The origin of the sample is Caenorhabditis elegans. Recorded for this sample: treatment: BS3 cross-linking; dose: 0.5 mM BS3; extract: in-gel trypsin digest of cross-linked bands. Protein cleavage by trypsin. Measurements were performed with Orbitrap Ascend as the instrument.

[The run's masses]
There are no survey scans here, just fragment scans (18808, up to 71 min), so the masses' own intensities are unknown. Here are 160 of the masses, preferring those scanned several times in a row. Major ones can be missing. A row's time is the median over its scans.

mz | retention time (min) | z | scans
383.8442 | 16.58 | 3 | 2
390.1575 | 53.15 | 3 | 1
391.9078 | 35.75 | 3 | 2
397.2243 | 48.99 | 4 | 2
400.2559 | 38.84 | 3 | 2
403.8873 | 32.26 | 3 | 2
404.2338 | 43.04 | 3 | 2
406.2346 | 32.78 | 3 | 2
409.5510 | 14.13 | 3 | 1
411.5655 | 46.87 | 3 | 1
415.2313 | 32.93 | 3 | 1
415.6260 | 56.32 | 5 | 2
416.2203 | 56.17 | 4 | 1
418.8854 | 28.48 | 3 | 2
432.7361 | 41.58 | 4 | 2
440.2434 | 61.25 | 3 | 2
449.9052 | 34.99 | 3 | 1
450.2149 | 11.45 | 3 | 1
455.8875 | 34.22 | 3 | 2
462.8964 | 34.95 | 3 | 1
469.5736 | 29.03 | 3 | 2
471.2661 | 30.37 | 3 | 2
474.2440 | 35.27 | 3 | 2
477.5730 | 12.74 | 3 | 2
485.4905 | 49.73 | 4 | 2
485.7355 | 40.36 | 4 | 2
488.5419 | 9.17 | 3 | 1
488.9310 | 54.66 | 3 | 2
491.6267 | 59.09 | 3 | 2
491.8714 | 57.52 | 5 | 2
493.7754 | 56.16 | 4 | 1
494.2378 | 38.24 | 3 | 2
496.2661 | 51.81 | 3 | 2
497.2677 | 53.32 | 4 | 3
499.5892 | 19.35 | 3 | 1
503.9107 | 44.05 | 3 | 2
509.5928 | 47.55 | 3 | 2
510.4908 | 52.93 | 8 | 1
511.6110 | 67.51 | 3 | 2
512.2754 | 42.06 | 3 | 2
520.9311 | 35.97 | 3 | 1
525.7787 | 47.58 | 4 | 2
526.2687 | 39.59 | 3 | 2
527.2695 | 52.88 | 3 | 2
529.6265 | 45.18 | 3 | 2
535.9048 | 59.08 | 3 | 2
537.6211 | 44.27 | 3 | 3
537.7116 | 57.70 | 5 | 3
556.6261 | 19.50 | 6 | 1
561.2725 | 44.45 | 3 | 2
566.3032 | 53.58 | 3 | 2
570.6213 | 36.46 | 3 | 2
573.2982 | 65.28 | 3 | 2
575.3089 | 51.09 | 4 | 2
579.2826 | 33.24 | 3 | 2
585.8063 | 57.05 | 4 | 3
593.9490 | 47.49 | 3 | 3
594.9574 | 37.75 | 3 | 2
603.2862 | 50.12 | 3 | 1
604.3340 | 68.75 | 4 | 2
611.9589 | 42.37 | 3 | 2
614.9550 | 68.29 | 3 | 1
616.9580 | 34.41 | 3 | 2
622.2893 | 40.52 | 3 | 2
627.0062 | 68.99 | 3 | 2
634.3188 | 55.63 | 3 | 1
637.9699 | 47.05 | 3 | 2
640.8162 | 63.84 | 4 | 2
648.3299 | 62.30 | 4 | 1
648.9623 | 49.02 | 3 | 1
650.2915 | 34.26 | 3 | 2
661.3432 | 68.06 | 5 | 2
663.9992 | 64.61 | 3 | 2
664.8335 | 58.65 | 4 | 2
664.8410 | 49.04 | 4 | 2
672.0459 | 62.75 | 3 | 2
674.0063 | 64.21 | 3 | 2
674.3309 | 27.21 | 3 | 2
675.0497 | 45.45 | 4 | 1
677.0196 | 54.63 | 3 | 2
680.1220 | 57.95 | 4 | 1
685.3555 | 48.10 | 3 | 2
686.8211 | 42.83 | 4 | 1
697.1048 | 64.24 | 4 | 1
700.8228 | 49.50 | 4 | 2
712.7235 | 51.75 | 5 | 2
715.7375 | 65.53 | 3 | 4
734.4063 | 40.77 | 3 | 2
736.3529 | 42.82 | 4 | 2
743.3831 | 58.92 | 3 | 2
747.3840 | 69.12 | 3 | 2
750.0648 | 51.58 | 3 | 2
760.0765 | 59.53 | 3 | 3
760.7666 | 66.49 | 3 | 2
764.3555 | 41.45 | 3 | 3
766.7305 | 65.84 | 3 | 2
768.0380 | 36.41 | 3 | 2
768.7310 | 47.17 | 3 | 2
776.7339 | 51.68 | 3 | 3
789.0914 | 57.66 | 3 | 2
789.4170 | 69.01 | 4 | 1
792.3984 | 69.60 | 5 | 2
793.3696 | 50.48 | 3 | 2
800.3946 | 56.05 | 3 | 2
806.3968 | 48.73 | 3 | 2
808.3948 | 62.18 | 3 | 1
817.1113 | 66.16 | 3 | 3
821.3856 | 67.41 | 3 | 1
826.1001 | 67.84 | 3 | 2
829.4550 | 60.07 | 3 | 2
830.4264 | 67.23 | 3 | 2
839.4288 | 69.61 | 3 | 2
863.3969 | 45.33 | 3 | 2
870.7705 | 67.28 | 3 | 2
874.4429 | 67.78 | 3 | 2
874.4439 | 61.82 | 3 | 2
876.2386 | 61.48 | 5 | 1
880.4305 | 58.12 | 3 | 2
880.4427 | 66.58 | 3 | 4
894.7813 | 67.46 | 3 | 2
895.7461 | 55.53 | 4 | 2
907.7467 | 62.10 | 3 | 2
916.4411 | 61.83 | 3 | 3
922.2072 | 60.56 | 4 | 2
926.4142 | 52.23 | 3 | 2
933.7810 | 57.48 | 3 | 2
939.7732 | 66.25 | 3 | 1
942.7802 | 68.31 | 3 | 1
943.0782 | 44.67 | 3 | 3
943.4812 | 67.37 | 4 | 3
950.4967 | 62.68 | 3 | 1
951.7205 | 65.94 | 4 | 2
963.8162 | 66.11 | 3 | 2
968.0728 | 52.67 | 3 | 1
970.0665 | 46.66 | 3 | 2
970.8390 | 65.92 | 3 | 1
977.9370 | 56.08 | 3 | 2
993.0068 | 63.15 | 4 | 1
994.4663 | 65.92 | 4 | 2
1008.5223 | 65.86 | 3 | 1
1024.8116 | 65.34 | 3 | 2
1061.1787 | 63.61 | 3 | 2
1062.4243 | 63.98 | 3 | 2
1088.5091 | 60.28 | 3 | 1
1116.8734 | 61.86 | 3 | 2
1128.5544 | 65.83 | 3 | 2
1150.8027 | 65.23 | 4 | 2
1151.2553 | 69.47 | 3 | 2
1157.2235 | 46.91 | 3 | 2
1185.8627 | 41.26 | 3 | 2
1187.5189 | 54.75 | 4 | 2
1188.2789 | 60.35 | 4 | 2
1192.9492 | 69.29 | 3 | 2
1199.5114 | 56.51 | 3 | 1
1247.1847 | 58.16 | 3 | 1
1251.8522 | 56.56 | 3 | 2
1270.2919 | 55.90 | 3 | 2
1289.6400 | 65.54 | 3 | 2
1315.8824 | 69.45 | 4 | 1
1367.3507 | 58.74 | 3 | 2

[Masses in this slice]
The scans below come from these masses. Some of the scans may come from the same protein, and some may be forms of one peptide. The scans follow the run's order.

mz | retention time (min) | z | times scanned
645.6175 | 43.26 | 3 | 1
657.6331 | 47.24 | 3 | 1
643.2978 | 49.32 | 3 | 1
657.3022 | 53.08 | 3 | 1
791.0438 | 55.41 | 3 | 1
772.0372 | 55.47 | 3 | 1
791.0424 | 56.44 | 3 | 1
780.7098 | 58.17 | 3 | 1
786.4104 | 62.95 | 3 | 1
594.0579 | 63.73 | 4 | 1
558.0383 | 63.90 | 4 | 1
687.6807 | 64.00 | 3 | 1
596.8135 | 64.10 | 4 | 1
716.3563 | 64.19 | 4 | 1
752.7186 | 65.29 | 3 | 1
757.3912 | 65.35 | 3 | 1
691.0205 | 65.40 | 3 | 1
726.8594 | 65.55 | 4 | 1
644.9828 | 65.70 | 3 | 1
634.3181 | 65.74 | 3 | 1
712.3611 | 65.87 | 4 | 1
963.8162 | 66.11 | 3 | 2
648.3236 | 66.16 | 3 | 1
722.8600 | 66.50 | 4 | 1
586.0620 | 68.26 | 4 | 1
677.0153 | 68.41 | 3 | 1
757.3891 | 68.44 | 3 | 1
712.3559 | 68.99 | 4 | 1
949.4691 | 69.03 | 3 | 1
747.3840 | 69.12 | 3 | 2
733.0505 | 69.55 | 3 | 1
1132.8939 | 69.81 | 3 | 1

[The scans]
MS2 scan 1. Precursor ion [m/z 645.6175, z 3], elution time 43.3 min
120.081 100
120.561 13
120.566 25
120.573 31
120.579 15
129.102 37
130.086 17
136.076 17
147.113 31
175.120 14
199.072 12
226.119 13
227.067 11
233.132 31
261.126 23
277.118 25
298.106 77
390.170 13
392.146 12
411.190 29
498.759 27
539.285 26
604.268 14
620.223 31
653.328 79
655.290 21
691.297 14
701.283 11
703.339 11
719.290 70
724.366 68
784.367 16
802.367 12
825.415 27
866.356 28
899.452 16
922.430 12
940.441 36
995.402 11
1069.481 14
Annotation:
147.113,y1 +K
298.106,y2 +C(+47.98)
411.190,y3 +I
539.285,y4 +K
653.328,y5 +N
724.366,y6 +A
825.415,y7 +T
940.441,y8 +D
1069.481,y9 +E
261.126,b2 +M(+15.99)L
390.170,b3 +E
620.223,b5 +DD
719.290,b6 +V
866.356,b7 +F
995.402,b8 +E
129.102,y1-H2O
130.086,y1-NH3
922.430,y8-H2O
655.290,b6-CH4SO
701.283,b6-H2O
802.367,b7-CH4SO
233.132,a2
691.297,a6
277.118,int(FE)
392.146,int(FED)
120.081,imm F
First choice: M(+15.99)LEDDVFEDTANKIC(+47.98)K
Match confidence: very likely
From: Chromosome condensation protein dpy-27 (dpy-27, P48996)

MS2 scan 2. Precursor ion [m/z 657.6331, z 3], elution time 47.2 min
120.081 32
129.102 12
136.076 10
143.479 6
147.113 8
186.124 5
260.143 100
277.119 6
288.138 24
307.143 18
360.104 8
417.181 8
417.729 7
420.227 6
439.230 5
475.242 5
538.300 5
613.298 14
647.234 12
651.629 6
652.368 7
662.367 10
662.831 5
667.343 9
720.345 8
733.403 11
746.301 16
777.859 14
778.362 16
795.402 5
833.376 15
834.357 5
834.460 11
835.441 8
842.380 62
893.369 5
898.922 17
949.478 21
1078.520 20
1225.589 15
Annotation:
147.113,y1 +K
307.143,y2 +C(+57.02)
420.227,y3 +I
662.367,y5 +NK
733.403,y6 +A
417.729,y7++ +T
949.478,y8 +D
475.242,y8++
1078.520,y9 +E
1225.589,y10 +F
613.298,y10++
662.831,y11++ +V
720.345,y12++ +D
777.859,y13++ +D
842.380,y14++ +E
898.922,y15++ +L
288.138,b2 +(+43.01)-ML
417.181,b3 +E
647.234,b5 +DD
746.301,b6 +V
893.369,b7 +F
129.102,y1-H2O
833.376,y14-H2O++
260.143,a2
651.629,precursor-H2O+++
277.119,int(FE)
360.104,int(EDD)
120.081,imm F
778.362,y13++ M+1
First choice: (+43.01)-MLEDDVFEDTANKIC(+57.02)K
Match confidence: very likely
From: Chromosome condensation protein dpy-27 (dpy-27, P48996)

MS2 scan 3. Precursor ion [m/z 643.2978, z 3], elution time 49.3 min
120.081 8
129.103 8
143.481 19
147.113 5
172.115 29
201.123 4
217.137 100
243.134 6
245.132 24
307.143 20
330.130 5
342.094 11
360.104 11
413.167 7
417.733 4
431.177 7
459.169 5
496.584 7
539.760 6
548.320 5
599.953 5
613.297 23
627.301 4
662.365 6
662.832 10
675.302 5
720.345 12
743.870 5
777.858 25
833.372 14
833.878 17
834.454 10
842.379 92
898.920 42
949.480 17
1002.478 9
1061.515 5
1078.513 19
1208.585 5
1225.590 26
Relative to scan 2, the neutral mass is about 43.01 Da lighter. Recurring here: scan 2's y9, y10, y10++, y11++, y12++, y13++, y14++ and y15++. Moved by the same mass: scan 2's b2 to 245.132.
Annotation:
147.113,y1 +K
307.143,y2 +C(+57.02)
548.320,y4 +KI
662.365,y5 +N
834.454,y7 +TA
417.733,y7++
949.480,y8 +D
1078.513,y9 +E
539.760,y9++
1225.590,y10 +F
613.297,y10++
662.832,y11++ +V
720.345,y12++ +D
777.858,y13++ +D
842.379,y14++ +E
898.920,y15++ +L
245.132,b2 +ML
129.103,y1-H2O
833.372,y14-H2O++
217.137,a2
243.134,int(LE)
330.130,int(DDV)
342.094,int(EDD-H2O)
360.104,int(EDD)
459.169,int(EDDV)
120.081,imm F
833.878,y14-H2O++ M+1
First choice: MLEDDVFEDTANKIC(+57.02)K
Match confidence: near certain
From: Chromosome condensation protein dpy-27 (dpy-27, P48996)

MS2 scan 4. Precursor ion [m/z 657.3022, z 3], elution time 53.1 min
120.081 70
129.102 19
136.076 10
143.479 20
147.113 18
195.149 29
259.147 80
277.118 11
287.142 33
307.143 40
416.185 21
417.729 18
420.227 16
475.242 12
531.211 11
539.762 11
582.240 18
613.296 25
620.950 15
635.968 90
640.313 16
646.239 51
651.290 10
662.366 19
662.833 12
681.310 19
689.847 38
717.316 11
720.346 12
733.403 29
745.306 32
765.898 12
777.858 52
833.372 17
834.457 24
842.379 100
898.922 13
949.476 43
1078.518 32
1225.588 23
Compared with scan 3, the neutral mass is about 42.01 Da heavier. The peaks in common include that scan's y9++, y10, y10++, y11++, y12++, y13++, y14++ and y15++. Shifted by that mass: scan 3's b2 to 287.142.
Annotation:
147.113,y1 +K
307.143,y2 +C(+57.02)
420.227,y3 +I
662.366,y5 +NK
733.403,y6 +A
834.457,y7 +T
417.729,y7++
949.476,y8 +D
475.242,y8++
1078.518,y9 +E
539.762,y9++
1225.588,y10 +F
613.296,y10++
662.833,y11++ +V
720.346,y12++ +D
777.858,y13++ +D
842.379,y14++ +E
898.922,y15++ +L
287.142,b2 +(+26.02)-M(+15.99)L
416.185,b3 +E
531.211,b4 +D
646.239,b5 +D
745.306,b6 +V
129.102,y1-H2O
833.372,y14-H2O++
582.240,b5-CH4SO
681.310,b6-CH4SO
259.147,a2
717.316,a6
635.968,precursor-CH4SO+++
277.118,int(FE)
120.081,imm F
First choice: (+26.02)-M(+15.99)LEDDVFEDTANKIC(+57.02)K
Match confidence: very likely
From: Chromosome condensation protein dpy-27 (dpy-27, P48996)

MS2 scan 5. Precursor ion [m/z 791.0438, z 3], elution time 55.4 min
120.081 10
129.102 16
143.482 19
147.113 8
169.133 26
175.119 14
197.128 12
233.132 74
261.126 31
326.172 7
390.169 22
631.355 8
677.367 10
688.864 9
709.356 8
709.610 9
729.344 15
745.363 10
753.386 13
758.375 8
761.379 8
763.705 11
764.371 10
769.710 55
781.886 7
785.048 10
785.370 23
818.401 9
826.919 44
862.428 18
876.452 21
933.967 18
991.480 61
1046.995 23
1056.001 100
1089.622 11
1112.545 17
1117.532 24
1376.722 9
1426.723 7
Against scan 1, the neutral mass is about 436.28 Da heavier. Recurring here: that scan's b2, b3 and y1. Shifted by that mass: that scan's y8 to 1376.722 (y11 here).
Annotation:
147.113,y1 +K
677.367,y5
631.355,y10++
1376.722,y11 +D
688.864,y11++
753.386,y12++ +E
826.919,y13++ +F
876.452,y14++ +V
933.967,y15++ +D
991.480,y16++ +D
1056.001,y17++ +E
1112.545,y18++ +L
261.126,b2 +M(+15.99)L
390.169,b3 +E
129.102,y1-H2O
818.401,y13-NH3++
1046.995,y17-H2O++
197.128,b2-CH4SO
326.172,b3-CH4SO
233.132,a2
769.710,precursor-CH4SO+++
785.370,precursor-NH3+++
120.081,imm F
First choice: M(+15.99)LEDDVFEDTANK(+57.02)IC(+57.02)KLEK
Match confidence: likely
Could also be: M(+15.99)LEDDVFEDTANKIC(+57.02)K(+57.02)LEK (long shot)
From: Chromosome condensation protein dpy-27 (dpy-27, P48996), if the peptide is right

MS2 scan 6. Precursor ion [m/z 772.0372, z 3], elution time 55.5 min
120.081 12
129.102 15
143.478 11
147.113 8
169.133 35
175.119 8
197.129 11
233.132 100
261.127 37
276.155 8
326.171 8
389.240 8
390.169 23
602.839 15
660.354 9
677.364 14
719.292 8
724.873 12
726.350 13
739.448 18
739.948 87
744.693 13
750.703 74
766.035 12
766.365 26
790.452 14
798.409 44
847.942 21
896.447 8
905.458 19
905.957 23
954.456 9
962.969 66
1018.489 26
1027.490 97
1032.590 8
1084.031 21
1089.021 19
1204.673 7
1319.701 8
Relative to scan 1, the neutral mass is about 379.26 Da heavier. Recurring here: scan 1's b2, b3, b6 and y1. Moved by the same mass: that scan's y2 to 677.364 (y5 here), y3 to 790.452 (y6 here), y5 to 1032.590 (y8 here), y7 to 1204.673 (y10 here), y8 to 1319.701 (y11 here).
Annotation:
147.113,y1 +K
276.155,y2 +E
389.240,y3 +L
677.364,y5 +C(+57.02)K
790.452,y6 +I
1032.590,y8 +NK
1204.673,y10 +TA
602.839,y10++
1319.701,y11 +D
660.354,y11++
724.873,y12++ +E
798.409,y13++ +F
847.942,y14++ +V
905.458,y15++ +D
962.969,y16++ +D
1027.490,y17++ +E
1084.031,y18++ +L
261.127,b2 +M(+15.99)L
390.169,b3 +E
719.292,b6 +DDV
129.102,y1-H2O
896.447,y15-H2O++
954.456,y16-NH3++
1018.489,y17-H2O++
197.129,b2-CH4SO
326.171,b3-CH4SO
233.132,a2
750.703,precursor-CH4SO+++
766.035,precursor-H2O+++
766.365,precursor-NH3+++
120.081,imm F
905.957,y15++ M+1
First choice: M(+15.99)LEDDVFEDTANKIC(+57.02)KLEK
Match confidence: near certain
From: Chromosome condensation protein dpy-27 (dpy-27, P48996)

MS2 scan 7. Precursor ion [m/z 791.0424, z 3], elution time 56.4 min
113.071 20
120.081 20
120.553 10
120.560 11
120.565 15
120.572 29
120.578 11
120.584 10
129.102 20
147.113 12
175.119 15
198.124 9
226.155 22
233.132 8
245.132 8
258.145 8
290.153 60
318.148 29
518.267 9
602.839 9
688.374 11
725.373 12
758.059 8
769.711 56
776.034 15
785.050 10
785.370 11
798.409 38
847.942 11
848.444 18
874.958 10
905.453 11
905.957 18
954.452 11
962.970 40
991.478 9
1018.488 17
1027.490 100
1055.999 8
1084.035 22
Annotation:
147.113,y1 +K
602.839,y10++
798.409,y13++ +FED
847.942,y14++ +V
905.453,y15++ +D
962.970,y16++ +D
1027.490,y17++ +E
1084.035,y18++ +L
318.148,b2 +(+57.02)-M(+15.99)L
129.102,y1-H2O
258.145,y2-H2O
954.452,y16-NH3++
1018.488,y17-H2O++
290.153,a2
769.711,precursor-CH4SO+++
785.370,precursor-NH3+++
120.081,imm F
848.444,y14++ M+1
905.957,y15++ M+1
First choice: (+57.02)-M(+15.99)LEDDVFEDTANKIC(+57.02)KLEK
Match confidence: long shot
From: Chromosome condensation protein dpy-27 (dpy-27, P48996), if the peptide is right

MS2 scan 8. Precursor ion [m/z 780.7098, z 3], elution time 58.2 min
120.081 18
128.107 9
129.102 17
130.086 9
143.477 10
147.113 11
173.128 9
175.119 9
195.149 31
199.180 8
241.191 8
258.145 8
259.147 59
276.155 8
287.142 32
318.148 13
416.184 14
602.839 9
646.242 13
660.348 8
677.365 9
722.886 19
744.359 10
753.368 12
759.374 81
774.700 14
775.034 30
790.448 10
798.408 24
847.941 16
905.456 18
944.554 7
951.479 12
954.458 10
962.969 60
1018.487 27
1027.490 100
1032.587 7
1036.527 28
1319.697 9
Compared with scan 6, the neutral mass is about 26.02 Da heavier. The peaks in common include that scan's y10++, y11, y11++, y13++, y14++, y15++, y16++ and y17++. Shifted by that mass: that scan's b2 to 287.142, b3 to 416.184.
Annotation:
147.113,y1 +K
276.155,y2 +E
677.365,y5 +C(+57.02)KL
790.448,y6 +I
1032.587,y8 +NK
602.839,y10++ +TA
1319.697,y11 +D
660.348,y11++
798.408,y13++ +FE
847.941,y14++ +V
905.456,y15++ +D
962.969,y16++ +D
1027.490,y17++ +E
287.142,b2 +(+26.02)-M(+15.99)L
416.184,b3 +E
646.242,b5 +DD
129.102,y1-H2O
130.086,y1-NH3
258.145,y2-H2O
954.458,y16-NH3++
1018.487,y17-H2O++
259.147,a2
759.374,precursor-CH4SO+++
774.700,precursor-H2O+++
775.034,precursor-NH3+++
120.081,imm F
First choice: (+26.02)-M(+15.99)LEDDVFEDTANKIC(+57.02)KLEK
Match confidence: very likely
From: Chromosome condensation protein dpy-27 (dpy-27, P48996)

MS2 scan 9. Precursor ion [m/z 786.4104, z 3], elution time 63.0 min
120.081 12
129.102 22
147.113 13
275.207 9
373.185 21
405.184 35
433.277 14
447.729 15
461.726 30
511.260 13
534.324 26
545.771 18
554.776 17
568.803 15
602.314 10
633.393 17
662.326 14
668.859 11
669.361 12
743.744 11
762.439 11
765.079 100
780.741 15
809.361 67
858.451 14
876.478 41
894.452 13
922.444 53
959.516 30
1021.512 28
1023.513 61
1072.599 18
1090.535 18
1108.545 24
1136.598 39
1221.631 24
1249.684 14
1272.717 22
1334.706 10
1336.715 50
Annotation:
147.113,y1 +K
275.207,y2 +K
433.277,y4 +SA
534.324,y5 +T
633.393,y6 +V
762.439,y7 +E
876.478,y8 +N
1023.513,y9 +M(+15.99)
1136.598,y10 +L
568.803,y10++
1249.684,y11 +L
1336.715,y12 +S
668.859,y12++
662.326,b6
809.361,b7 +M(+15.99)
405.184,b7++
922.444,b8 +I
461.726,b8++
1021.512,b9 +V
511.260,b9++
1108.545,b10 +S
554.776,b10++
1221.631,b11 +L
1334.706,b12 +L
959.516,y9-CH4SO
1072.599,y10-CH4SO
1272.717,y12-CH4SO
858.451,b8-CH4SO
1090.535,b10-H2O
545.771,b10-H2O++
602.314,b11-H2O++
129.102,a2
894.452,a8
765.079,precursor-CH4SO+++
780.741,precursor-NH3+++
669.361,y12++ M+1
First choice: GVRDYAM(+15.99)IVSLLM(+15.99)NEVTSAKK
Match confidence: near certain
From: Chromosome condensation protein dpy-27 (dpy-27, P48996)

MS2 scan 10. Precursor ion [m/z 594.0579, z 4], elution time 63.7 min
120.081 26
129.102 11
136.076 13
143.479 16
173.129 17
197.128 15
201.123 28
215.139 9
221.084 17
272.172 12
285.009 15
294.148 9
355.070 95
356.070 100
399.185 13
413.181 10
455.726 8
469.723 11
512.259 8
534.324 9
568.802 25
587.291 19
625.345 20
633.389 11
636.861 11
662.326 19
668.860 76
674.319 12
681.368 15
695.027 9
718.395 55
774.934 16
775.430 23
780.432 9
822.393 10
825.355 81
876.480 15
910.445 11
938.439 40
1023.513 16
Relative to scan 9, this peptide measures about 15.99 Da heavier. Shared peaks include scan 9's b6, y5, y6, y8, y9, y10++ and y12++. Moved by the same mass, divided by the ion's charge: scan 9's b7 to 825.355, b7++ to 413.181, b8 to 938.439, b8++ to 469.723.
Annotation:
534.324,y5
633.389,y6 +V
876.480,y8 +NE
1023.513,y9 +M(+15.99)
512.259,y9++
568.802,y10++ +L
625.345,y11++ +L
668.860,y12++ +S
718.395,y13++ +V
774.934,y14++ +I
662.326,b6
825.355,b7 +M(+31.99)
413.181,b7++
938.439,b8 +I
469.723,b8++
636.861,y12-CH4SO++
129.102,a2
910.445,a8
173.129,int(SL-CO)
201.123,int(SL)
136.076,imm Y
775.430,y14++ M+1
First choice: GVRDYAM(+31.99)IVSLLM(+15.99)NEVTSAKK
Match confidence: very likely
From: Chromosome condensation protein dpy-27 (dpy-27, P48996)

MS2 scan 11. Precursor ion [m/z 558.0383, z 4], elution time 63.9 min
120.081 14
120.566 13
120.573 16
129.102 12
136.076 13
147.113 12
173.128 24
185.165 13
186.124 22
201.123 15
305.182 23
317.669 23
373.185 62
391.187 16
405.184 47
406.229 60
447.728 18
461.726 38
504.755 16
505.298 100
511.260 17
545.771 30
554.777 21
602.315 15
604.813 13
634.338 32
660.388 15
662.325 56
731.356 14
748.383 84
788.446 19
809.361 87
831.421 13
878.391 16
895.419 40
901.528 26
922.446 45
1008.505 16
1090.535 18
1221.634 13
Against scan 9, this peptide measures about 128.09 Da lighter. The peaks in common include scan 9's b7, b7++, b8, b8++, b9++, b10++, b11 and y1. Shifted by that mass: that scan's y5 to 406.229 (y4 here), y6 to 505.298 (y5 here), y8 to 748.383 (y7 here), y9 to 895.419 (y8 here), y10 to 1008.505 (y9 here).
Annotation:
147.113,y1 +K
305.182,y3 +SA
406.229,y4 +T
505.298,y5 +V
634.338,y6 +E
748.383,y7 +N
895.419,y8 +M(+15.99)
1008.505,y9 +L
504.755,y9++
604.813,y11++ +SL
662.325,b6
809.361,b7 +M(+15.99)
405.184,b7++
922.446,b8 +I
461.726,b8++
511.260,b9++ +V
554.777,b10++ +S
1221.634,b11 +L
201.123,y2-NH3
731.356,y7-NH3
831.421,y8-CH4SO
878.391,y8-NH3
1090.535,b10-H2O
545.771,b10-H2O++
602.315,b11-H2O++
129.102,a2
136.076,imm Y
First choice: GVRDYAM(+15.99)IVSLLM(+15.99)NEVTSAK
Match confidence: near certain
From: Chromosome condensation protein dpy-27 (dpy-27, P48996)

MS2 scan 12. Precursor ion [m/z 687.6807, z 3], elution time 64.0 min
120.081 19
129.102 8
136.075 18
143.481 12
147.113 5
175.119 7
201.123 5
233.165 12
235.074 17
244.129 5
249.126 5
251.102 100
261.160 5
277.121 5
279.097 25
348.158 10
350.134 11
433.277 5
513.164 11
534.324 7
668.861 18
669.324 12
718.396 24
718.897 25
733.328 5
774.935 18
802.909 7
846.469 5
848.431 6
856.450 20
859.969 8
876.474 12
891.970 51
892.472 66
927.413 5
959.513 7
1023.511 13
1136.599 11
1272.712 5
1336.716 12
Relative to scan 10, the neutral mass is about 312.18 Da lighter. Shared peaks include that scan's y5, y8, y9, y12++, y13++ and y14++. Moved by the same mass: scan 10's b6 to 350.134 (b3 here), b7 to 513.164 (b4 here).
Annotation:
147.113,y1 +K
433.277,y4 +SAK
534.324,y5 +T
876.474,y8 +NEV
1023.511,y9 +M(+15.99)
1136.599,y10 +L
1336.716,y12 +SL
668.861,y12++
718.396,y13++ +V
774.935,y14++ +I
856.450,y15++ +M(+31.99)
891.970,y16++ +A
279.097,b2 +DY
350.134,b3 +A
513.164,b4 +M(+31.99)
129.102,y1-H2O
959.513,y9-CH4SO
1272.712,y12-CH4SO
859.969,y16-CH4SO++
251.102,a2
201.123,int(SL)
235.074,int(AM(+31.99))
249.126,int(M(+31.99)I-CO)
277.121,int(M(+31.99)I)
348.158,int(AM(+31.99)I)
136.075,imm Y
718.897,y13++ M+1
892.472,y16++ M+1
First choice: DYAM(+31.99)IVSLLM(+15.99)NEVTSAKK
Match confidence: very likely
From: Chromosome condensation protein dpy-27 (dpy-27, P48996)

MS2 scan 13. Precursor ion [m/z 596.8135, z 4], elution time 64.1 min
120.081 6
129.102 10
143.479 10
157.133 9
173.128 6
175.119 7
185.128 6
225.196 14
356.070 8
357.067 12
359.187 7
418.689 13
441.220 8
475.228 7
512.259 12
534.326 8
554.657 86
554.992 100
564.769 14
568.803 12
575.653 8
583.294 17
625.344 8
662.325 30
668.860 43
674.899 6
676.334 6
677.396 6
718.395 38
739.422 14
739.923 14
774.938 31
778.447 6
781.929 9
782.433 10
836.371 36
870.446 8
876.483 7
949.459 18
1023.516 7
Annotation: none made
First choice: unknown

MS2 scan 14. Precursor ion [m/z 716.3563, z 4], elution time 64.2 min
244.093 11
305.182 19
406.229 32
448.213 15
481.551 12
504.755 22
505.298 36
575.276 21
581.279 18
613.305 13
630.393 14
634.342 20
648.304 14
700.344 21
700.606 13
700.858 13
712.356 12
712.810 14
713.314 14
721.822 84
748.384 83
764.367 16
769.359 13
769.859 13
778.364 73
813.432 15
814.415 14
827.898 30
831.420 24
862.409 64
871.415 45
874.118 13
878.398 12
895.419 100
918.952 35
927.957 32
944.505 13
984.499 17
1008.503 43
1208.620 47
Against scan 11, this peptide measures about 633.27 Da heavier. Shared peaks include that scan's y3, y4, y5, y6, y7, y8, y9 and y9++. Shifted by that mass, divided by the ion's charge: scan 11's b7++ to 721.822 (b12++ here), b8++ to 778.364 (b13++ here), b9++ to 827.898 (b14++ here), b10++ to 871.415 (b15++ here).
Annotation:
305.182,y3 +SAK
406.229,y4 +T
505.298,y5 +V
634.342,y6 +E
748.384,y7 +N
895.419,y8 +M(+15.99)
448.213,y8++
1008.503,y9 +L
504.755,y9++
1208.620,y11 +SL
648.304,b11++
721.822,b12++ +M(+15.99)
481.551,b12+++
778.364,b13++ +I
827.898,b14++ +V
871.415,b15++ +S
581.279,b15+++
927.957,b16++ +L
984.499,b17++ +L
831.420,y8-CH4SO
878.398,y8-NH3
944.505,y9-CH4SO
712.810,b12-H2O++
713.314,b12-NH3++
769.359,b13-H2O++
862.409,b15-H2O++
918.952,b16-H2O++
244.093,int(NE)
769.859,b13-H2O++ M+1
First choice: EFDNKGVRDYAM(+15.99)IVSLLM(+15.99)NEVTSAK
Match confidence: near certain
From: Chromosome condensation protein dpy-27 (dpy-27, P48996)

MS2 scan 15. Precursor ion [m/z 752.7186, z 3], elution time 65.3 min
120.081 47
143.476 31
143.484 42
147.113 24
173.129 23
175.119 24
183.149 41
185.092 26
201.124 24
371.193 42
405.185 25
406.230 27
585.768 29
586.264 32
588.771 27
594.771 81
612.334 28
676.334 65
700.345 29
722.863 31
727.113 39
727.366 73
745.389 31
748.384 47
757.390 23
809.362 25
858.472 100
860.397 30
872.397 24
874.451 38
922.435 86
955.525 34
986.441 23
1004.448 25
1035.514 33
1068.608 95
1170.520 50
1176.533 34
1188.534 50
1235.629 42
Annotation: none made
First choice: unknown

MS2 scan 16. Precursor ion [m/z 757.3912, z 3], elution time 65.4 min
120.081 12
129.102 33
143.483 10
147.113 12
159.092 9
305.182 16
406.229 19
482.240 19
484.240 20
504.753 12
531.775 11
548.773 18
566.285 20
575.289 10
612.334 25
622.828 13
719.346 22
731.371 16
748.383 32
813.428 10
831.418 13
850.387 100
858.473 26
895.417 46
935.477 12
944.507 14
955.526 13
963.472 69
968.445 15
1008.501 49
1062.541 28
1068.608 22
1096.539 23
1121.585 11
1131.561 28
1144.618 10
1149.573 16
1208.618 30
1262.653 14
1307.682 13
Relative to scan 11, the neutral mass is about 41.03 Da heavier. Recurring here: scan 11's y1, y3, y4, y7, y8, y9 and y9++. Moved by the same mass, divided by the ion's charge: scan 11's b7 to 850.387, b8 to 963.472, b8++ to 482.240, b9++ to 531.775, b10++ to 575.289.
Annotation:
147.113,y1 +K
305.182,y3 +SA
406.229,y4 +T
748.383,y7 +NEV
895.417,y8 +M(+15.99)
1008.501,y9 +L
504.753,y9++
1121.585,y10 +L
1208.618,y11 +S
1307.682,y12 +V
719.346,b6
850.387,b7 +M
963.472,b8 +I
482.240,b8++
1062.541,b9 +V
531.775,b9++
1149.573,b10 +S
575.289,b10++
1262.653,b11 +L
831.418,y8-CH4SO
944.507,y9-CH4SO
1144.618,y11-CH4SO
1131.561,b10-H2O
566.285,b10-H2O++
622.828,b11-H2O++
129.102,a2
935.477,a8
First choice: GVRD(+57.02)YAMIVSLLM(+15.99)NEVTSAK
Match confidence: toss-up
Could also be: (+57.02)-GVRDYAMIVSLLM(+15.99)NEVTSAK (long shot)
From: Chromosome condensation protein dpy-27 (dpy-27, P48996), if the peptide is right

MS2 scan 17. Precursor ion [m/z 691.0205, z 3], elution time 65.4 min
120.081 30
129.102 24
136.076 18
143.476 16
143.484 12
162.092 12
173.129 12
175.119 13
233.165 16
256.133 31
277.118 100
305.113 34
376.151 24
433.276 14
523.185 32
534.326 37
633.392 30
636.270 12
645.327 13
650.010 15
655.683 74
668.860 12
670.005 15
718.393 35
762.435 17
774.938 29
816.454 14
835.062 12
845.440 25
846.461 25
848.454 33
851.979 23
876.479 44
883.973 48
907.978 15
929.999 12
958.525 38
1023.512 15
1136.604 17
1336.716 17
Relative to scan 12, the neutral mass is about 10.02 Da heavier. Recurring here: scan 12's y5, y8, y9, y10, y12, y12++, y13++ and y14++. Shifted by that mass: that scan's b4 to 523.185.
Annotation:
433.276,y4
534.326,y5 +T
633.392,y6 +V
762.435,y7 +E
876.479,y8 +N
1023.512,y9 +M(+15.99)
1136.604,y10 +L
1336.716,y12 +SL
668.860,y12++
718.393,y13++ +V
774.938,y14++ +I
523.185,b4
636.270,b5 +I
129.102,y1-H2O
136.076,imm Y
First choice: (+42.01)-DYAMIVSLLM(+15.99)NEVTSAKK
Match confidence: likely
From: Chromosome condensation protein dpy-27 (dpy-27, P48996), if the peptide is right

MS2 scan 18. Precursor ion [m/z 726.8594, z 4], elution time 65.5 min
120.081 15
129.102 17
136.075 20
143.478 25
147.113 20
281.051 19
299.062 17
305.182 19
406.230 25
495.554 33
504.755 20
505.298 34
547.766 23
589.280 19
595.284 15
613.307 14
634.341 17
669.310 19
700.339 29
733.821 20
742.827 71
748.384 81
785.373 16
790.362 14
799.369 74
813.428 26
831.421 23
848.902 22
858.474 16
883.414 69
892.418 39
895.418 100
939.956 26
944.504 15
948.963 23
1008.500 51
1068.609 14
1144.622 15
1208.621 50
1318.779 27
Against scan 14, this peptide measures about 42.01 Da heavier. Shared peaks include scan 14's y4, y5, y6, y7, y8, y9, y9++ and y11. Moved by the same mass, divided by the ion's charge: that scan's b12++ to 742.827, b12+++ to 495.554, b13++ to 799.369, b14++ to 848.902, b15++ to 892.418.
Annotation:
147.113,y1 +K
305.182,y3 +SA
406.230,y4 +T
505.298,y5 +V
634.341,y6 +E
748.384,y7 +N
895.418,y8 +M(+15.99)
1008.500,y9 +L
504.755,y9++
1208.621,y11 +SL
742.827,b12++
495.554,b12+++
799.369,b13++ +I
848.902,b14++ +V
892.418,b15++ +S
595.284,b15+++
948.963,b16++ +L
129.102,y1-H2O
831.421,y8-CH4SO
944.504,y9-CH4SO
1144.622,y11-CH4SO
733.821,b12-H2O++
790.362,b13-H2O++
883.414,b15-H2O++
939.956,b16-H2O++
120.081,imm F
136.075,imm Y
First choice: EFDNK(+58.01)GVRDYAMIVSLLM(+15.99)NEVTSAK
Match confidence: toss-up
From: Chromosome condensation protein dpy-27 (dpy-27, P48996), if the peptide is right

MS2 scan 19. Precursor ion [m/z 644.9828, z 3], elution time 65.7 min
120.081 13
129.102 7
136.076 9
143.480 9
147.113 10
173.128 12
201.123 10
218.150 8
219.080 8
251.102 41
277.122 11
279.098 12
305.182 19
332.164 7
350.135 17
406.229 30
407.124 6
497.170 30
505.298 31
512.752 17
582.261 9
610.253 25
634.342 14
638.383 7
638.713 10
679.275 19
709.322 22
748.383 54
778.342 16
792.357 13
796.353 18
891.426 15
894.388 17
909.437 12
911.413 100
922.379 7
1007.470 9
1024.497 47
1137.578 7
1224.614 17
Relative to scan 12, the neutral mass is about 128.09 Da lighter. Shared peaks include scan 12's b2, b3 and y1. Moved by the same mass: that scan's y4 to 305.182 (y3 here), y5 to 406.229 (y4 here), y8 to 748.383 (y7 here).
Annotation:
147.113,y1 +K
218.150,y2 +A
305.182,y3 +S
406.229,y4 +T
505.298,y5 +V
634.342,y6 +E
748.383,y7 +N
911.413,y8 +M(+31.99)
1024.497,y9 +L
512.752,y9++
1137.578,y10 +L
1224.614,y11 +S
279.098,b2 +DY
350.135,b3 +A
497.170,b4 +M(+15.99)
610.253,b5 +I
709.322,b6 +V
796.353,b7 +S
909.437,b8 +L
129.102,y1-H2O
201.123,y2-NH3
894.388,y8-NH3
1007.470,y9-NH3
778.342,b7-H2O
891.426,b8-H2O
251.102,a2
582.261,a5
219.080,int(AM(+15.99))
277.122,int(LM(+31.99))
332.164,int(AM(+15.99)I)
407.124,int(M(+31.99)NE)
136.076,imm Y
First choice: DYAM(+15.99)IVSLLM(+31.99)NEVTSAK
Match confidence: very likely
From: Chromosome condensation protein dpy-27 (dpy-27, P48996)

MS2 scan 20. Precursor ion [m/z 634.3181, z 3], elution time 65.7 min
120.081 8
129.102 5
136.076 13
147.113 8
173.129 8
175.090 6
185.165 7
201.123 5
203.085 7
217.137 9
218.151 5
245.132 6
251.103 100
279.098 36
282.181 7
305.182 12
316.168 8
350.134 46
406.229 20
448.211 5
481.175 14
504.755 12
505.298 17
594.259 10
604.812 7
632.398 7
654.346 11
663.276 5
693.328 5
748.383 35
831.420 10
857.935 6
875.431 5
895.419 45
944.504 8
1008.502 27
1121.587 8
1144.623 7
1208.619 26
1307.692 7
Against scan 19, this peptide measures about 31.99 Da lighter. The peaks in common include scan 19's b2, b3, y1, y2, y3, y4, y5 and y7.
Annotation:
147.113,y1 +K
218.151,y2 +A
305.182,y3 +S
406.229,y4 +T
505.298,y5 +V
748.383,y7 +NE
895.419,y8 +M(+15.99)
448.211,y8++
1008.502,y9 +L
504.755,y9++
1121.587,y10 +L
1208.619,y11 +S
604.812,y11++
1307.692,y12 +V
654.346,y12++
279.098,b2 +DY
350.134,b3 +A
481.175,b4 +M
594.259,b5 +I
693.328,b6 +V
129.102,y1-H2O
201.123,y2-NH3
831.420,y8-CH4SO
944.504,y9-CH4SO
1144.623,y11-CH4SO
875.431,b8-H2O
251.103,a2
175.090,int(AM-CO)
203.085,int(AM)
217.137,int(MI-CO)
245.132,int(MI)
316.168,int(AMI)
136.076,imm Y
First choice: DYAMIVSLLM(+15.99)NEVTSAK
Match confidence: near certain
From: Chromosome condensation protein dpy-27 (dpy-27, P48996)

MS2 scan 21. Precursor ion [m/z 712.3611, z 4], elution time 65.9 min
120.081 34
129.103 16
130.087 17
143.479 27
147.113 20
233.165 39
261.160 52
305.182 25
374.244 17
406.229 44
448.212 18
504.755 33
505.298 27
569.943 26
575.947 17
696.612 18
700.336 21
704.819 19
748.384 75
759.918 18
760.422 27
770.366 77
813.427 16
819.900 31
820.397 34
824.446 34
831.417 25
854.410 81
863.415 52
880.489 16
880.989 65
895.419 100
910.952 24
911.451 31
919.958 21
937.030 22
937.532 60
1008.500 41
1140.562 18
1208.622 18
Compared with scan 14, this peptide measures about 15.98 Da lighter. Recurring here: that scan's y4, y5, y7, y8, y8++, y9, y9++ and y11. Moved by the same mass, divided by the ion's charge: that scan's b13++ to 770.366, b14++ to 819.900, b15++ to 863.415, b15+++ to 575.947, b16++ to 919.958.
Annotation:
147.113,y1 +K
305.182,y3 +SA
406.229,y4 +T
505.298,y5 +V
748.384,y7 +NE
895.419,y8 +M(+15.99)
448.212,y8++
1008.500,y9 +L
504.755,y9++
1208.622,y11 +SL
770.366,b13++
819.900,b14++ +V
863.415,b15++ +S
575.947,b15+++
919.958,b16++ +L
129.103,y1-H2O
130.087,y1-NH3
831.417,y8-CH4SO
704.819,b12-H2O++
854.410,b15-H2O++
910.952,b16-H2O++
911.451,b16-NH3++
120.081,imm F
820.397,b14++ M+1
First choice: EFDNKGVRDYAMIVSLLM(+15.99)NEVTSAK
Match confidence: very likely
From: Chromosome condensation protein dpy-27 (dpy-27, P48996)

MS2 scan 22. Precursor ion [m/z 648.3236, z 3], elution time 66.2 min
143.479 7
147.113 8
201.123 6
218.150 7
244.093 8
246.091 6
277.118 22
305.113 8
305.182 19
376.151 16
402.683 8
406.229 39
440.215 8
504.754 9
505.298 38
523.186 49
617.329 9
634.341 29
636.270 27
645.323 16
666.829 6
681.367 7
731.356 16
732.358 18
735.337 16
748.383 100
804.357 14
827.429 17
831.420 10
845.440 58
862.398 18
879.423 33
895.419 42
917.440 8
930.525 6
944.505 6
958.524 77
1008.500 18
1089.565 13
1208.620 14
Relative to scan 20, this peptide measures about 42.02 Da heavier. The peaks in common include scan 20's y3, y4, y5, y7, y8, y9, y9++ and y11. Moved by the same mass: that scan's b4 to 523.186, b5 to 636.270, b6 to 735.337.
Annotation:
147.113,y1 +K
218.150,y2 +A
305.182,y3 +S
406.229,y4 +T
505.298,y5 +V
634.341,y6 +E
748.383,y7 +N
895.419,y8 +M(+15.99)
1008.500,y9 +L
504.754,y9++
1208.620,y11 +SL
523.186,b4
636.270,b5 +I
735.337,b6 +V
201.123,y2-NH3
731.356,y7-NH3
831.420,y8-CH4SO
944.505,y9-CH4SO
804.357,b7-H2O
917.440,b8-H2O
244.093,int(NE)
First choice: (+42.01)-DYAMIVSLLM(+15.99)NEVTSAK
Match confidence: likely
From: Chromosome condensation protein dpy-27 (dpy-27, P48996), if the peptide is right

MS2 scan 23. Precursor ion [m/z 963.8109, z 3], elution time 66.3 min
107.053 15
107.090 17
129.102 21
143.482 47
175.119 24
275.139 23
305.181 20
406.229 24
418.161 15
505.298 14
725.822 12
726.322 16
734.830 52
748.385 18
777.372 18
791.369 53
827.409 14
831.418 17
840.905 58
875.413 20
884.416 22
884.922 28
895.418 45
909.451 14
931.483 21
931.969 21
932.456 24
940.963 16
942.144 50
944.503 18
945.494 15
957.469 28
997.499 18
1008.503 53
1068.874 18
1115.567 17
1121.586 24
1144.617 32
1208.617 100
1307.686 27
Annotation:
305.181,y3 +SAK
406.229,y4 +T
505.298,y5 +V
748.385,y7 +NE
895.418,y8 +M(+15.99)
1008.503,y9 +L
1121.586,y10 +L
1208.617,y11 +S
1307.686,y12 +V
884.922,b15++
129.102,y1-H2O
831.418,y8-CH4SO
944.503,y9-CH4SO
1144.617,y11-CH4SO
726.322,b12-H2O++
932.456,b16-H2O++
First choice: EFDNK(+43.01)GVRDYAMIVSLLM(+15.99)NEVTSAK
Match confidence: long shot
Could also be: (+43.01)-EFDNKGVRDYAMIVSLLM(+15.99)NEVTSAK (long shot)
From: Chromosome condensation protein dpy-27 (dpy-27, P48996), if the peptide is right

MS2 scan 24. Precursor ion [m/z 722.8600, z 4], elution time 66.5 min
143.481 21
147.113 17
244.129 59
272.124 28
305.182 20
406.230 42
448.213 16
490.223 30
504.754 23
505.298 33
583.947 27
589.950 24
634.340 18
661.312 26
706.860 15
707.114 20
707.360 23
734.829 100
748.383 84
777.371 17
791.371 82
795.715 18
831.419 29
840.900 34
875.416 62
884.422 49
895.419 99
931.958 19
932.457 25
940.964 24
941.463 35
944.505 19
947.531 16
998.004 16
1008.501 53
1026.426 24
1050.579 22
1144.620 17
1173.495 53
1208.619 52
Against scan 14, this peptide measures about 26.01 Da heavier. The peaks in common include that scan's y5, y6, y7, y8, y8++, y9, y9++ and y11. Shifted by that mass, divided by the ion's charge: that scan's b12++ to 734.829, b12+++ to 490.223, b13++ to 791.371, b14++ to 840.900, b15++ to 884.422.
Annotation:
147.113,y1 +K
305.182,y3 +SA
406.230,y4 +T
505.298,y5 +V
634.340,y6 +E
748.383,y7 +N
895.419,y8 +M(+15.99)
448.213,y8++
1008.501,y9 +L
504.754,y9++
1208.619,y11 +SL
734.829,b12++
490.223,b12+++
791.371,b13++ +I
840.900,b14++ +V
884.422,b15++ +S
589.950,b15+++
940.964,b16++ +L
831.419,y8-CH4SO
944.505,y9-CH4SO
1144.620,y11-CH4SO
875.416,b15-H2O++
931.958,b16-H2O++
932.457,b16-NH3++
706.860,precursor-CH4SO++++
707.114,precursor-CH4SO++++ M+1
707.360,precursor-CH4SO++++ M+2
941.463,b16++ M+1
First choice: (+42.01)-EFDNKGVRDYAMIVSLLM(+15.99)NEVTSAK
Match confidence: likely
From: Chromosome condensation protein dpy-27 (dpy-27, P48996), if the peptide is right

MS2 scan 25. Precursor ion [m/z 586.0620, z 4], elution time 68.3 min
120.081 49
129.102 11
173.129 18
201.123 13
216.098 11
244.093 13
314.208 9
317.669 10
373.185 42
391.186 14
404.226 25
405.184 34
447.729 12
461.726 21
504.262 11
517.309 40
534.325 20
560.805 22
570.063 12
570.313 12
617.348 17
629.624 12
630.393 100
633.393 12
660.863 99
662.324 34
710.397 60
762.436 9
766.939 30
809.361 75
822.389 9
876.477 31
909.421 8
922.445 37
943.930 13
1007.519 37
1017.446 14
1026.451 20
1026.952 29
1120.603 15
Relative to scan 9, the neutral mass is about 15.99 Da lighter. Shared peaks include that scan's b7, b7++, b8, b8++, y5, y6, y7 and y8. Moved by the same mass, divided by the ion's charge: scan 9's y9 to 1007.519, y10 to 1120.603, y10++ to 560.805, y12++ to 660.863.
Annotation:
534.325,y5
633.393,y6 +V
762.436,y7 +E
876.477,y8 +N
1007.519,y9 +M
504.262,y9++
1120.603,y10 +L
560.805,y10++
617.348,y11++ +L
660.863,y12++ +S
710.397,y13++ +V
766.939,y14++ +I
662.324,b6
809.361,b7 +M(+15.99)
405.184,b7++
922.445,b8 +I
461.726,b8++
129.102,a2
570.063,precursor-CH4SO++++
173.129,int(SL-CO)
201.123,int(SL)
216.098,int(NE-CO)
244.093,int(NE)
314.208,int(SLL)
570.313,precursor-CH4SO++++ M+1
First choice: GVRDYAM(+15.99)IVSLLMNEVTSAKK
Match confidence: near certain
From: Chromosome condensation protein dpy-27 (dpy-27, P48996)

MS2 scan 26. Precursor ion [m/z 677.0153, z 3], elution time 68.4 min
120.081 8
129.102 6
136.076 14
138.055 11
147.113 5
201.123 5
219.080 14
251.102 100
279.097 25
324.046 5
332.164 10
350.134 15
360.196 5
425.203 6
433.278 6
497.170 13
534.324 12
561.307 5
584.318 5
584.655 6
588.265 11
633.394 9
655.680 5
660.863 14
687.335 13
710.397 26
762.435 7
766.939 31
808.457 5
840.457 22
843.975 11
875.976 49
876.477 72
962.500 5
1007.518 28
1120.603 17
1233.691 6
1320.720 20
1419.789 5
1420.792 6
Against scan 12, the neutral mass is about 32.00 Da lighter. Shared peaks include scan 12's b2, b3, y1, y4, y5 and y8. Shifted by that mass, divided by the ion's charge: scan 12's y15++ to 840.457, y16++ to 875.976.
Annotation:
147.113,y1 +K
433.278,y4 +SAK
534.324,y5 +T
633.394,y6 +V
762.435,y7 +E
876.477,y8 +N
1007.518,y9 +M
1120.603,y10 +L
1233.691,y11 +L
1320.720,y12 +S
660.863,y12++
1419.789,y13 +V
710.397,y13++
766.939,y14++ +I
840.457,y15++ +M(+15.99)
875.976,y16++ +A
584.318,y16+++
279.097,b2 +DY
350.134,b3 +A
497.170,b4 +M(+15.99)
129.102,y1-H2O
808.457,y15-CH4SO++
843.975,y16-CH4SO++
251.102,a2
655.680,precursor-CH4SO+++
201.123,int(SL)
219.080,int(AM(+15.99))
332.164,int(AM(+15.99)I)
360.196,int(M(+15.99)IV)
136.076,imm Y
584.655,y16+++ M+1
1420.792,y13 M+1
First choice: DYAM(+15.99)IVSLLMNEVTSAKK
Match confidence: near certain
From: Chromosome condensation protein dpy-27 (dpy-27, P48996)

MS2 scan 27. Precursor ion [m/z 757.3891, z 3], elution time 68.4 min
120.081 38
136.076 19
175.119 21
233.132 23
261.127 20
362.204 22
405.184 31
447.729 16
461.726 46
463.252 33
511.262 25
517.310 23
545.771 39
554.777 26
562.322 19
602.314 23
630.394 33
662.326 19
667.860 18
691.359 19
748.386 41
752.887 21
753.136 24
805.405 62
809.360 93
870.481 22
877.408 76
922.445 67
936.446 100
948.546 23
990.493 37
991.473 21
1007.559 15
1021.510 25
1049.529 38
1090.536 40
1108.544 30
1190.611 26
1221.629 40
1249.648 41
Annotation: none made
First choice: unknown

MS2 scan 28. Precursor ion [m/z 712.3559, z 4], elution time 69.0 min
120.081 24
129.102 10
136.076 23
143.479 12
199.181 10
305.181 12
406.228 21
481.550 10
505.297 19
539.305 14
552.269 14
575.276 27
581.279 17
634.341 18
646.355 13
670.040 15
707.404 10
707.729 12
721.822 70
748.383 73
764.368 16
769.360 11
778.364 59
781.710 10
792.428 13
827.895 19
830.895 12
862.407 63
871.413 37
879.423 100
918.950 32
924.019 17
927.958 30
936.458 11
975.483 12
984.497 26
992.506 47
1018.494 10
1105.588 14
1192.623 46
Same precursor as scan 21, but 3 min later. A modification may sit on another residue here, which would move the fragments between the two sites. Shared peaks include that scan's y3, y4, y5 and y7.
Annotation:
305.181,y3 +SAK
406.228,y4 +T
505.297,y5 +V
634.341,y6 +E
748.383,y7 +N
879.423,y8 +M
992.506,y9 +L
1105.588,y10 +L
1192.623,y11 +S
646.355,y12++ +V
721.822,b12++
481.550,b12+++
778.364,b13++ +I
827.895,b14++ +V
552.269,b14+++
871.413,b15++ +S
581.279,b15+++
927.958,b16++ +L
984.497,b17++ +L
129.102,y1-H2O
975.483,y9-NH3
769.360,b13-H2O++
918.950,b16-H2O++
120.081,imm F
136.076,imm Y
First choice: EFDNKGVRDYAM(+15.99)IVSLLMNEVTSAK
Match confidence: very likely
From: Chromosome condensation protein dpy-27 (dpy-27, P48996)

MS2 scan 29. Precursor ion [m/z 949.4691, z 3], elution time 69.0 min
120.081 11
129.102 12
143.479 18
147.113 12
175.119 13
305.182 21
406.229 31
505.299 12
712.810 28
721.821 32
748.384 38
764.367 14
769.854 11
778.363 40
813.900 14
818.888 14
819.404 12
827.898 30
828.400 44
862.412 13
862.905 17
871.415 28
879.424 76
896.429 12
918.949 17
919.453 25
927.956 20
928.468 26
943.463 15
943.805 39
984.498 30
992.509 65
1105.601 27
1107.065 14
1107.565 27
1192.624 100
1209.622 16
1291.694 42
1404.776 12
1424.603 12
Same neutral mass as scan 28, at another charge and at about the same time. Recurring here: scan 28's y3, y4, y5, y7, y8, y9, y10 and y11.
Annotation:
147.113,y1 +K
305.182,y3 +SA
406.229,y4 +T
505.299,y5 +V
748.384,y7 +NE
879.424,y8 +M
992.509,y9 +L
1105.601,y10 +L
1192.624,y11 +S
1291.694,y12 +V
1404.776,y13 +I
1107.065,y20++
721.821,b12++
778.363,b13++ +I
827.898,b14++ +V
871.415,b15++ +S
927.956,b16++ +L
984.498,b17++ +L
129.102,y1-H2O
928.468,b8-H2O
712.810,b12-H2O++
769.854,b13-NH3++
818.888,b14-H2O++
862.905,b15-NH3++
918.949,b16-H2O++
943.463,precursor-H2O+++
943.805,precursor-NH3+++
120.081,imm F
828.400,b14++ M+1
919.453,b16-H2O++ M+1
1107.565,y20++ M+1
First choice: EFDNKGVRDYAM(+15.99)IVSLLMNEVTSAK
Match confidence: near certain
From: Chromosome condensation protein dpy-27 (dpy-27, P48996)

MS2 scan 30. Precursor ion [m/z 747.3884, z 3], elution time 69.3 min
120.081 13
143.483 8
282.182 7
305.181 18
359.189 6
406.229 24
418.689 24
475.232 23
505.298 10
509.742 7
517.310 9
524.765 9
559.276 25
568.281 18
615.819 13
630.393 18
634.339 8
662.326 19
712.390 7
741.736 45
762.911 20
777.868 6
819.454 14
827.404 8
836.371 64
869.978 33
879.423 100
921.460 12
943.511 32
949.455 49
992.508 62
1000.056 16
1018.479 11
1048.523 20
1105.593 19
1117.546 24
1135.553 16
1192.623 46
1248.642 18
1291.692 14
Annotation: none made
First choice: none found

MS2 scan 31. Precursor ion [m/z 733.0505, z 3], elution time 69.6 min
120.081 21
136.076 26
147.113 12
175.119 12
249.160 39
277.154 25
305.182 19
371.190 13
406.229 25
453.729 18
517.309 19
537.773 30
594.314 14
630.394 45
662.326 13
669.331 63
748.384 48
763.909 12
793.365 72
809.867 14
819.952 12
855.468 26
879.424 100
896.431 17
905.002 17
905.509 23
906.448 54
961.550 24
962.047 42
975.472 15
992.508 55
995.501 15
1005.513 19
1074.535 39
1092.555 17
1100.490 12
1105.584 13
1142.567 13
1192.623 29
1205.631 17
Against scan 11, this peptide measures about 31.99 Da lighter. Shared peaks include scan 11's b6, y1, y3, y4 and y7.
Annotation:
147.113,y1 +K
305.182,y3 +SA
406.229,y4 +T
748.384,y7 +NEV
879.424,y8 +M
992.508,y9 +L
1105.584,y10 +L
1192.623,y11 +S
662.326,b6
793.365,b7 +M
906.448,b8 +I
453.729,b8++
1005.513,b9 +V
1092.555,b10 +S
1205.631,b11 +L
975.472,y9-NH3
1074.535,b10-H2O
537.773,b10-H2O++
594.314,b11-H2O++
136.076,imm Y
First choice: GVRDYAMIVSLLMNEVTSAK
Match confidence: near certain
From: Chromosome condensation protein dpy-27 (dpy-27, P48996)

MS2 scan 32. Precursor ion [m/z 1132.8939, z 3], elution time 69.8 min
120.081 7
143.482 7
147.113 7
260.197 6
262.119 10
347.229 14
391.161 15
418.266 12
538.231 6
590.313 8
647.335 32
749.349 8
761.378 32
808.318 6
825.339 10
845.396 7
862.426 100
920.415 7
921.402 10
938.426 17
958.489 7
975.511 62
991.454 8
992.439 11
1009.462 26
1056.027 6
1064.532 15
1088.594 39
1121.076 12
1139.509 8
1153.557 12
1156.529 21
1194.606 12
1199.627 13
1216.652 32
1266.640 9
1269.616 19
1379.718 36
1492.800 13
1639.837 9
Annotation:
147.113,y1 +K
260.197,y2 +L
347.229,y3 +S
418.266,y4 +A
590.313,y6 +GD
647.335,y7 +G
761.378,y8 +N
862.426,y9 +T
975.511,y10 +I
1088.594,y11 +L
1216.652,y12 +Q
1379.718,y13 +Y
1492.800,y14 +L
1639.837,y15 +M(+15.99)
1064.532,y20++
1121.076,y21++ +L
1194.606,y22++ +F
262.119,b2 +FN
391.161,b3 +E
538.231,b4 +F
825.339,b7 +SEA
938.426,b8 +L
1009.462,b9 +A
1156.529,b10 +F
1269.616,b11 +L
845.396,y9-NH3
958.489,y10-NH3
1199.627,y12-NH3
1056.027,y20-NH3++
808.318,b7-NH3
920.415,b8-H2O
921.402,b8-NH3
991.454,b9-H2O
992.439,b9-NH3
1139.509,b10-NH3
120.081,imm F
First choice: FNEFSEALAFLGTTTQM(+15.99)LYQLITNGGDASLK
Match confidence: near certain
From: Chromosome condensation protein dpy-27 (dpy-27, P48996)

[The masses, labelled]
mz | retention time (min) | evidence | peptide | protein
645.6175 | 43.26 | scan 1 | M(+15.99)LEDDVFEDTANKIC(+47.98)K | dpy-27
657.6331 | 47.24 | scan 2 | (+43.01)-MLEDDVFEDTANKIC(+57.02)K | dpy-27
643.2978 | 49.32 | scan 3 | MLEDDVFEDTANKIC(+57.02)K | dpy-27
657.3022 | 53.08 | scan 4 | (+26.02)-M(+15.99)LEDDVFEDTANKIC(+57.02)K | dpy-27
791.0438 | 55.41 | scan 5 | M(+15.99)LEDDVFEDTANK(+57.02)IC(+57.02)KLEK (uncertain) | dpy-27, if the peptide is right
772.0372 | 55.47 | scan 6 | M(+15.99)LEDDVFEDTANKIC(+57.02)KLEK | dpy-27
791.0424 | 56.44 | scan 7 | (+57.02)-M(+15.99)LEDDVFEDTANKIC(+57.02)KLEK (only a guess) | dpy-27, if the peptide is right
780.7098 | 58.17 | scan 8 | (+26.02)-M(+15.99)LEDDVFEDTANKIC(+57.02)KLEK | dpy-27
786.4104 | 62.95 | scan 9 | GVRDYAM(+15.99)IVSLLM(+15.99)NEVTSAKK | dpy-27
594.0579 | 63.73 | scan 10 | GVRDYAM(+31.99)IVSLLM(+15.99)NEVTSAKK | dpy-27
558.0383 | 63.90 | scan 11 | GVRDYAM(+15.99)IVSLLM(+15.99)NEVTSAK | dpy-27
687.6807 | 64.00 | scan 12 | DYAM(+31.99)IVSLLM(+15.99)NEVTSAKK | dpy-27
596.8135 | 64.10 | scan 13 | unknown | -
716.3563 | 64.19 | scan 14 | EFDNKGVRDYAM(+15.99)IVSLLM(+15.99)NEVTSAK | dpy-27
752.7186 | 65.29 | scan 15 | unknown | -
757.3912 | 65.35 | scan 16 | GVRD(+57.02)YAMIVSLLM(+15.99)NEVTSAK (uncertain) | dpy-27, if the peptide is right
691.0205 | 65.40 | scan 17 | (+42.01)-DYAMIVSLLM(+15.99)NEVTSAKK (uncertain) | dpy-27, if the peptide is right
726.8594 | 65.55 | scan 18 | EFDNK(+58.01)GVRDYAMIVSLLM(+15.99)NEVTSAK (uncertain) | dpy-27, if the peptide is right
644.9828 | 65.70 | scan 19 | DYAM(+15.99)IVSLLM(+31.99)NEVTSAK | dpy-27
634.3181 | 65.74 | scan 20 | DYAMIVSLLM(+15.99)NEVTSAK | dpy-27
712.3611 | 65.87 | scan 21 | EFDNKGVRDYAMIVSLLM(+15.99)NEVTSAK | dpy-27
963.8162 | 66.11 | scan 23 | EFDNK(+43.01)GVRDYAMIVSLLM(+15.99)NEVTSAK (only a guess) | dpy-27, if the peptide is right
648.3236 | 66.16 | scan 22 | (+42.01)-DYAMIVSLLM(+15.99)NEVTSAK (uncertain) | dpy-27, if the peptide is right
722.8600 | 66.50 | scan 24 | (+42.01)-EFDNKGVRDYAMIVSLLM(+15.99)NEVTSAK (uncertain) | dpy-27, if the peptide is right
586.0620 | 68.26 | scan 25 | GVRDYAM(+15.99)IVSLLMNEVTSAKK | dpy-27
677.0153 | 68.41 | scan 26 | DYAM(+15.99)IVSLLMNEVTSAKK | dpy-27
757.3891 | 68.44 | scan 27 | unknown | -
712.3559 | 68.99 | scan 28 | EFDNKGVRDYAM(+15.99)IVSLLMNEVTSAK | dpy-27
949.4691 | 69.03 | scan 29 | EFDNKGVRDYAM(+15.99)IVSLLMNEVTSAK | dpy-27
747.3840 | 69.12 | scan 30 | unknown | -
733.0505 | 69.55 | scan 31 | GVRDYAMIVSLLMNEVTSAK | dpy-27
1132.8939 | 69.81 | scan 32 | FNEFSEALAFLGTTTQM(+15.99)LYQLITNGGDASLK | dpy-27

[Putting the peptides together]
- Scans 1, 2, 3, 4, 6, 8, 9, 10, 11, 12, 14, 19, 20, 21, 25, 26, 28, 29, 31 and 32: 8 peptides of Chromosome condensation protein dpy-27 (dpy-27, P48996). These scans cover residues 1112-1130, 1138-1163 and 1183-1213 of its 1469 residues. Scans 5, 7, 16, 17, 18, 22, 23 and 24 may belong here too.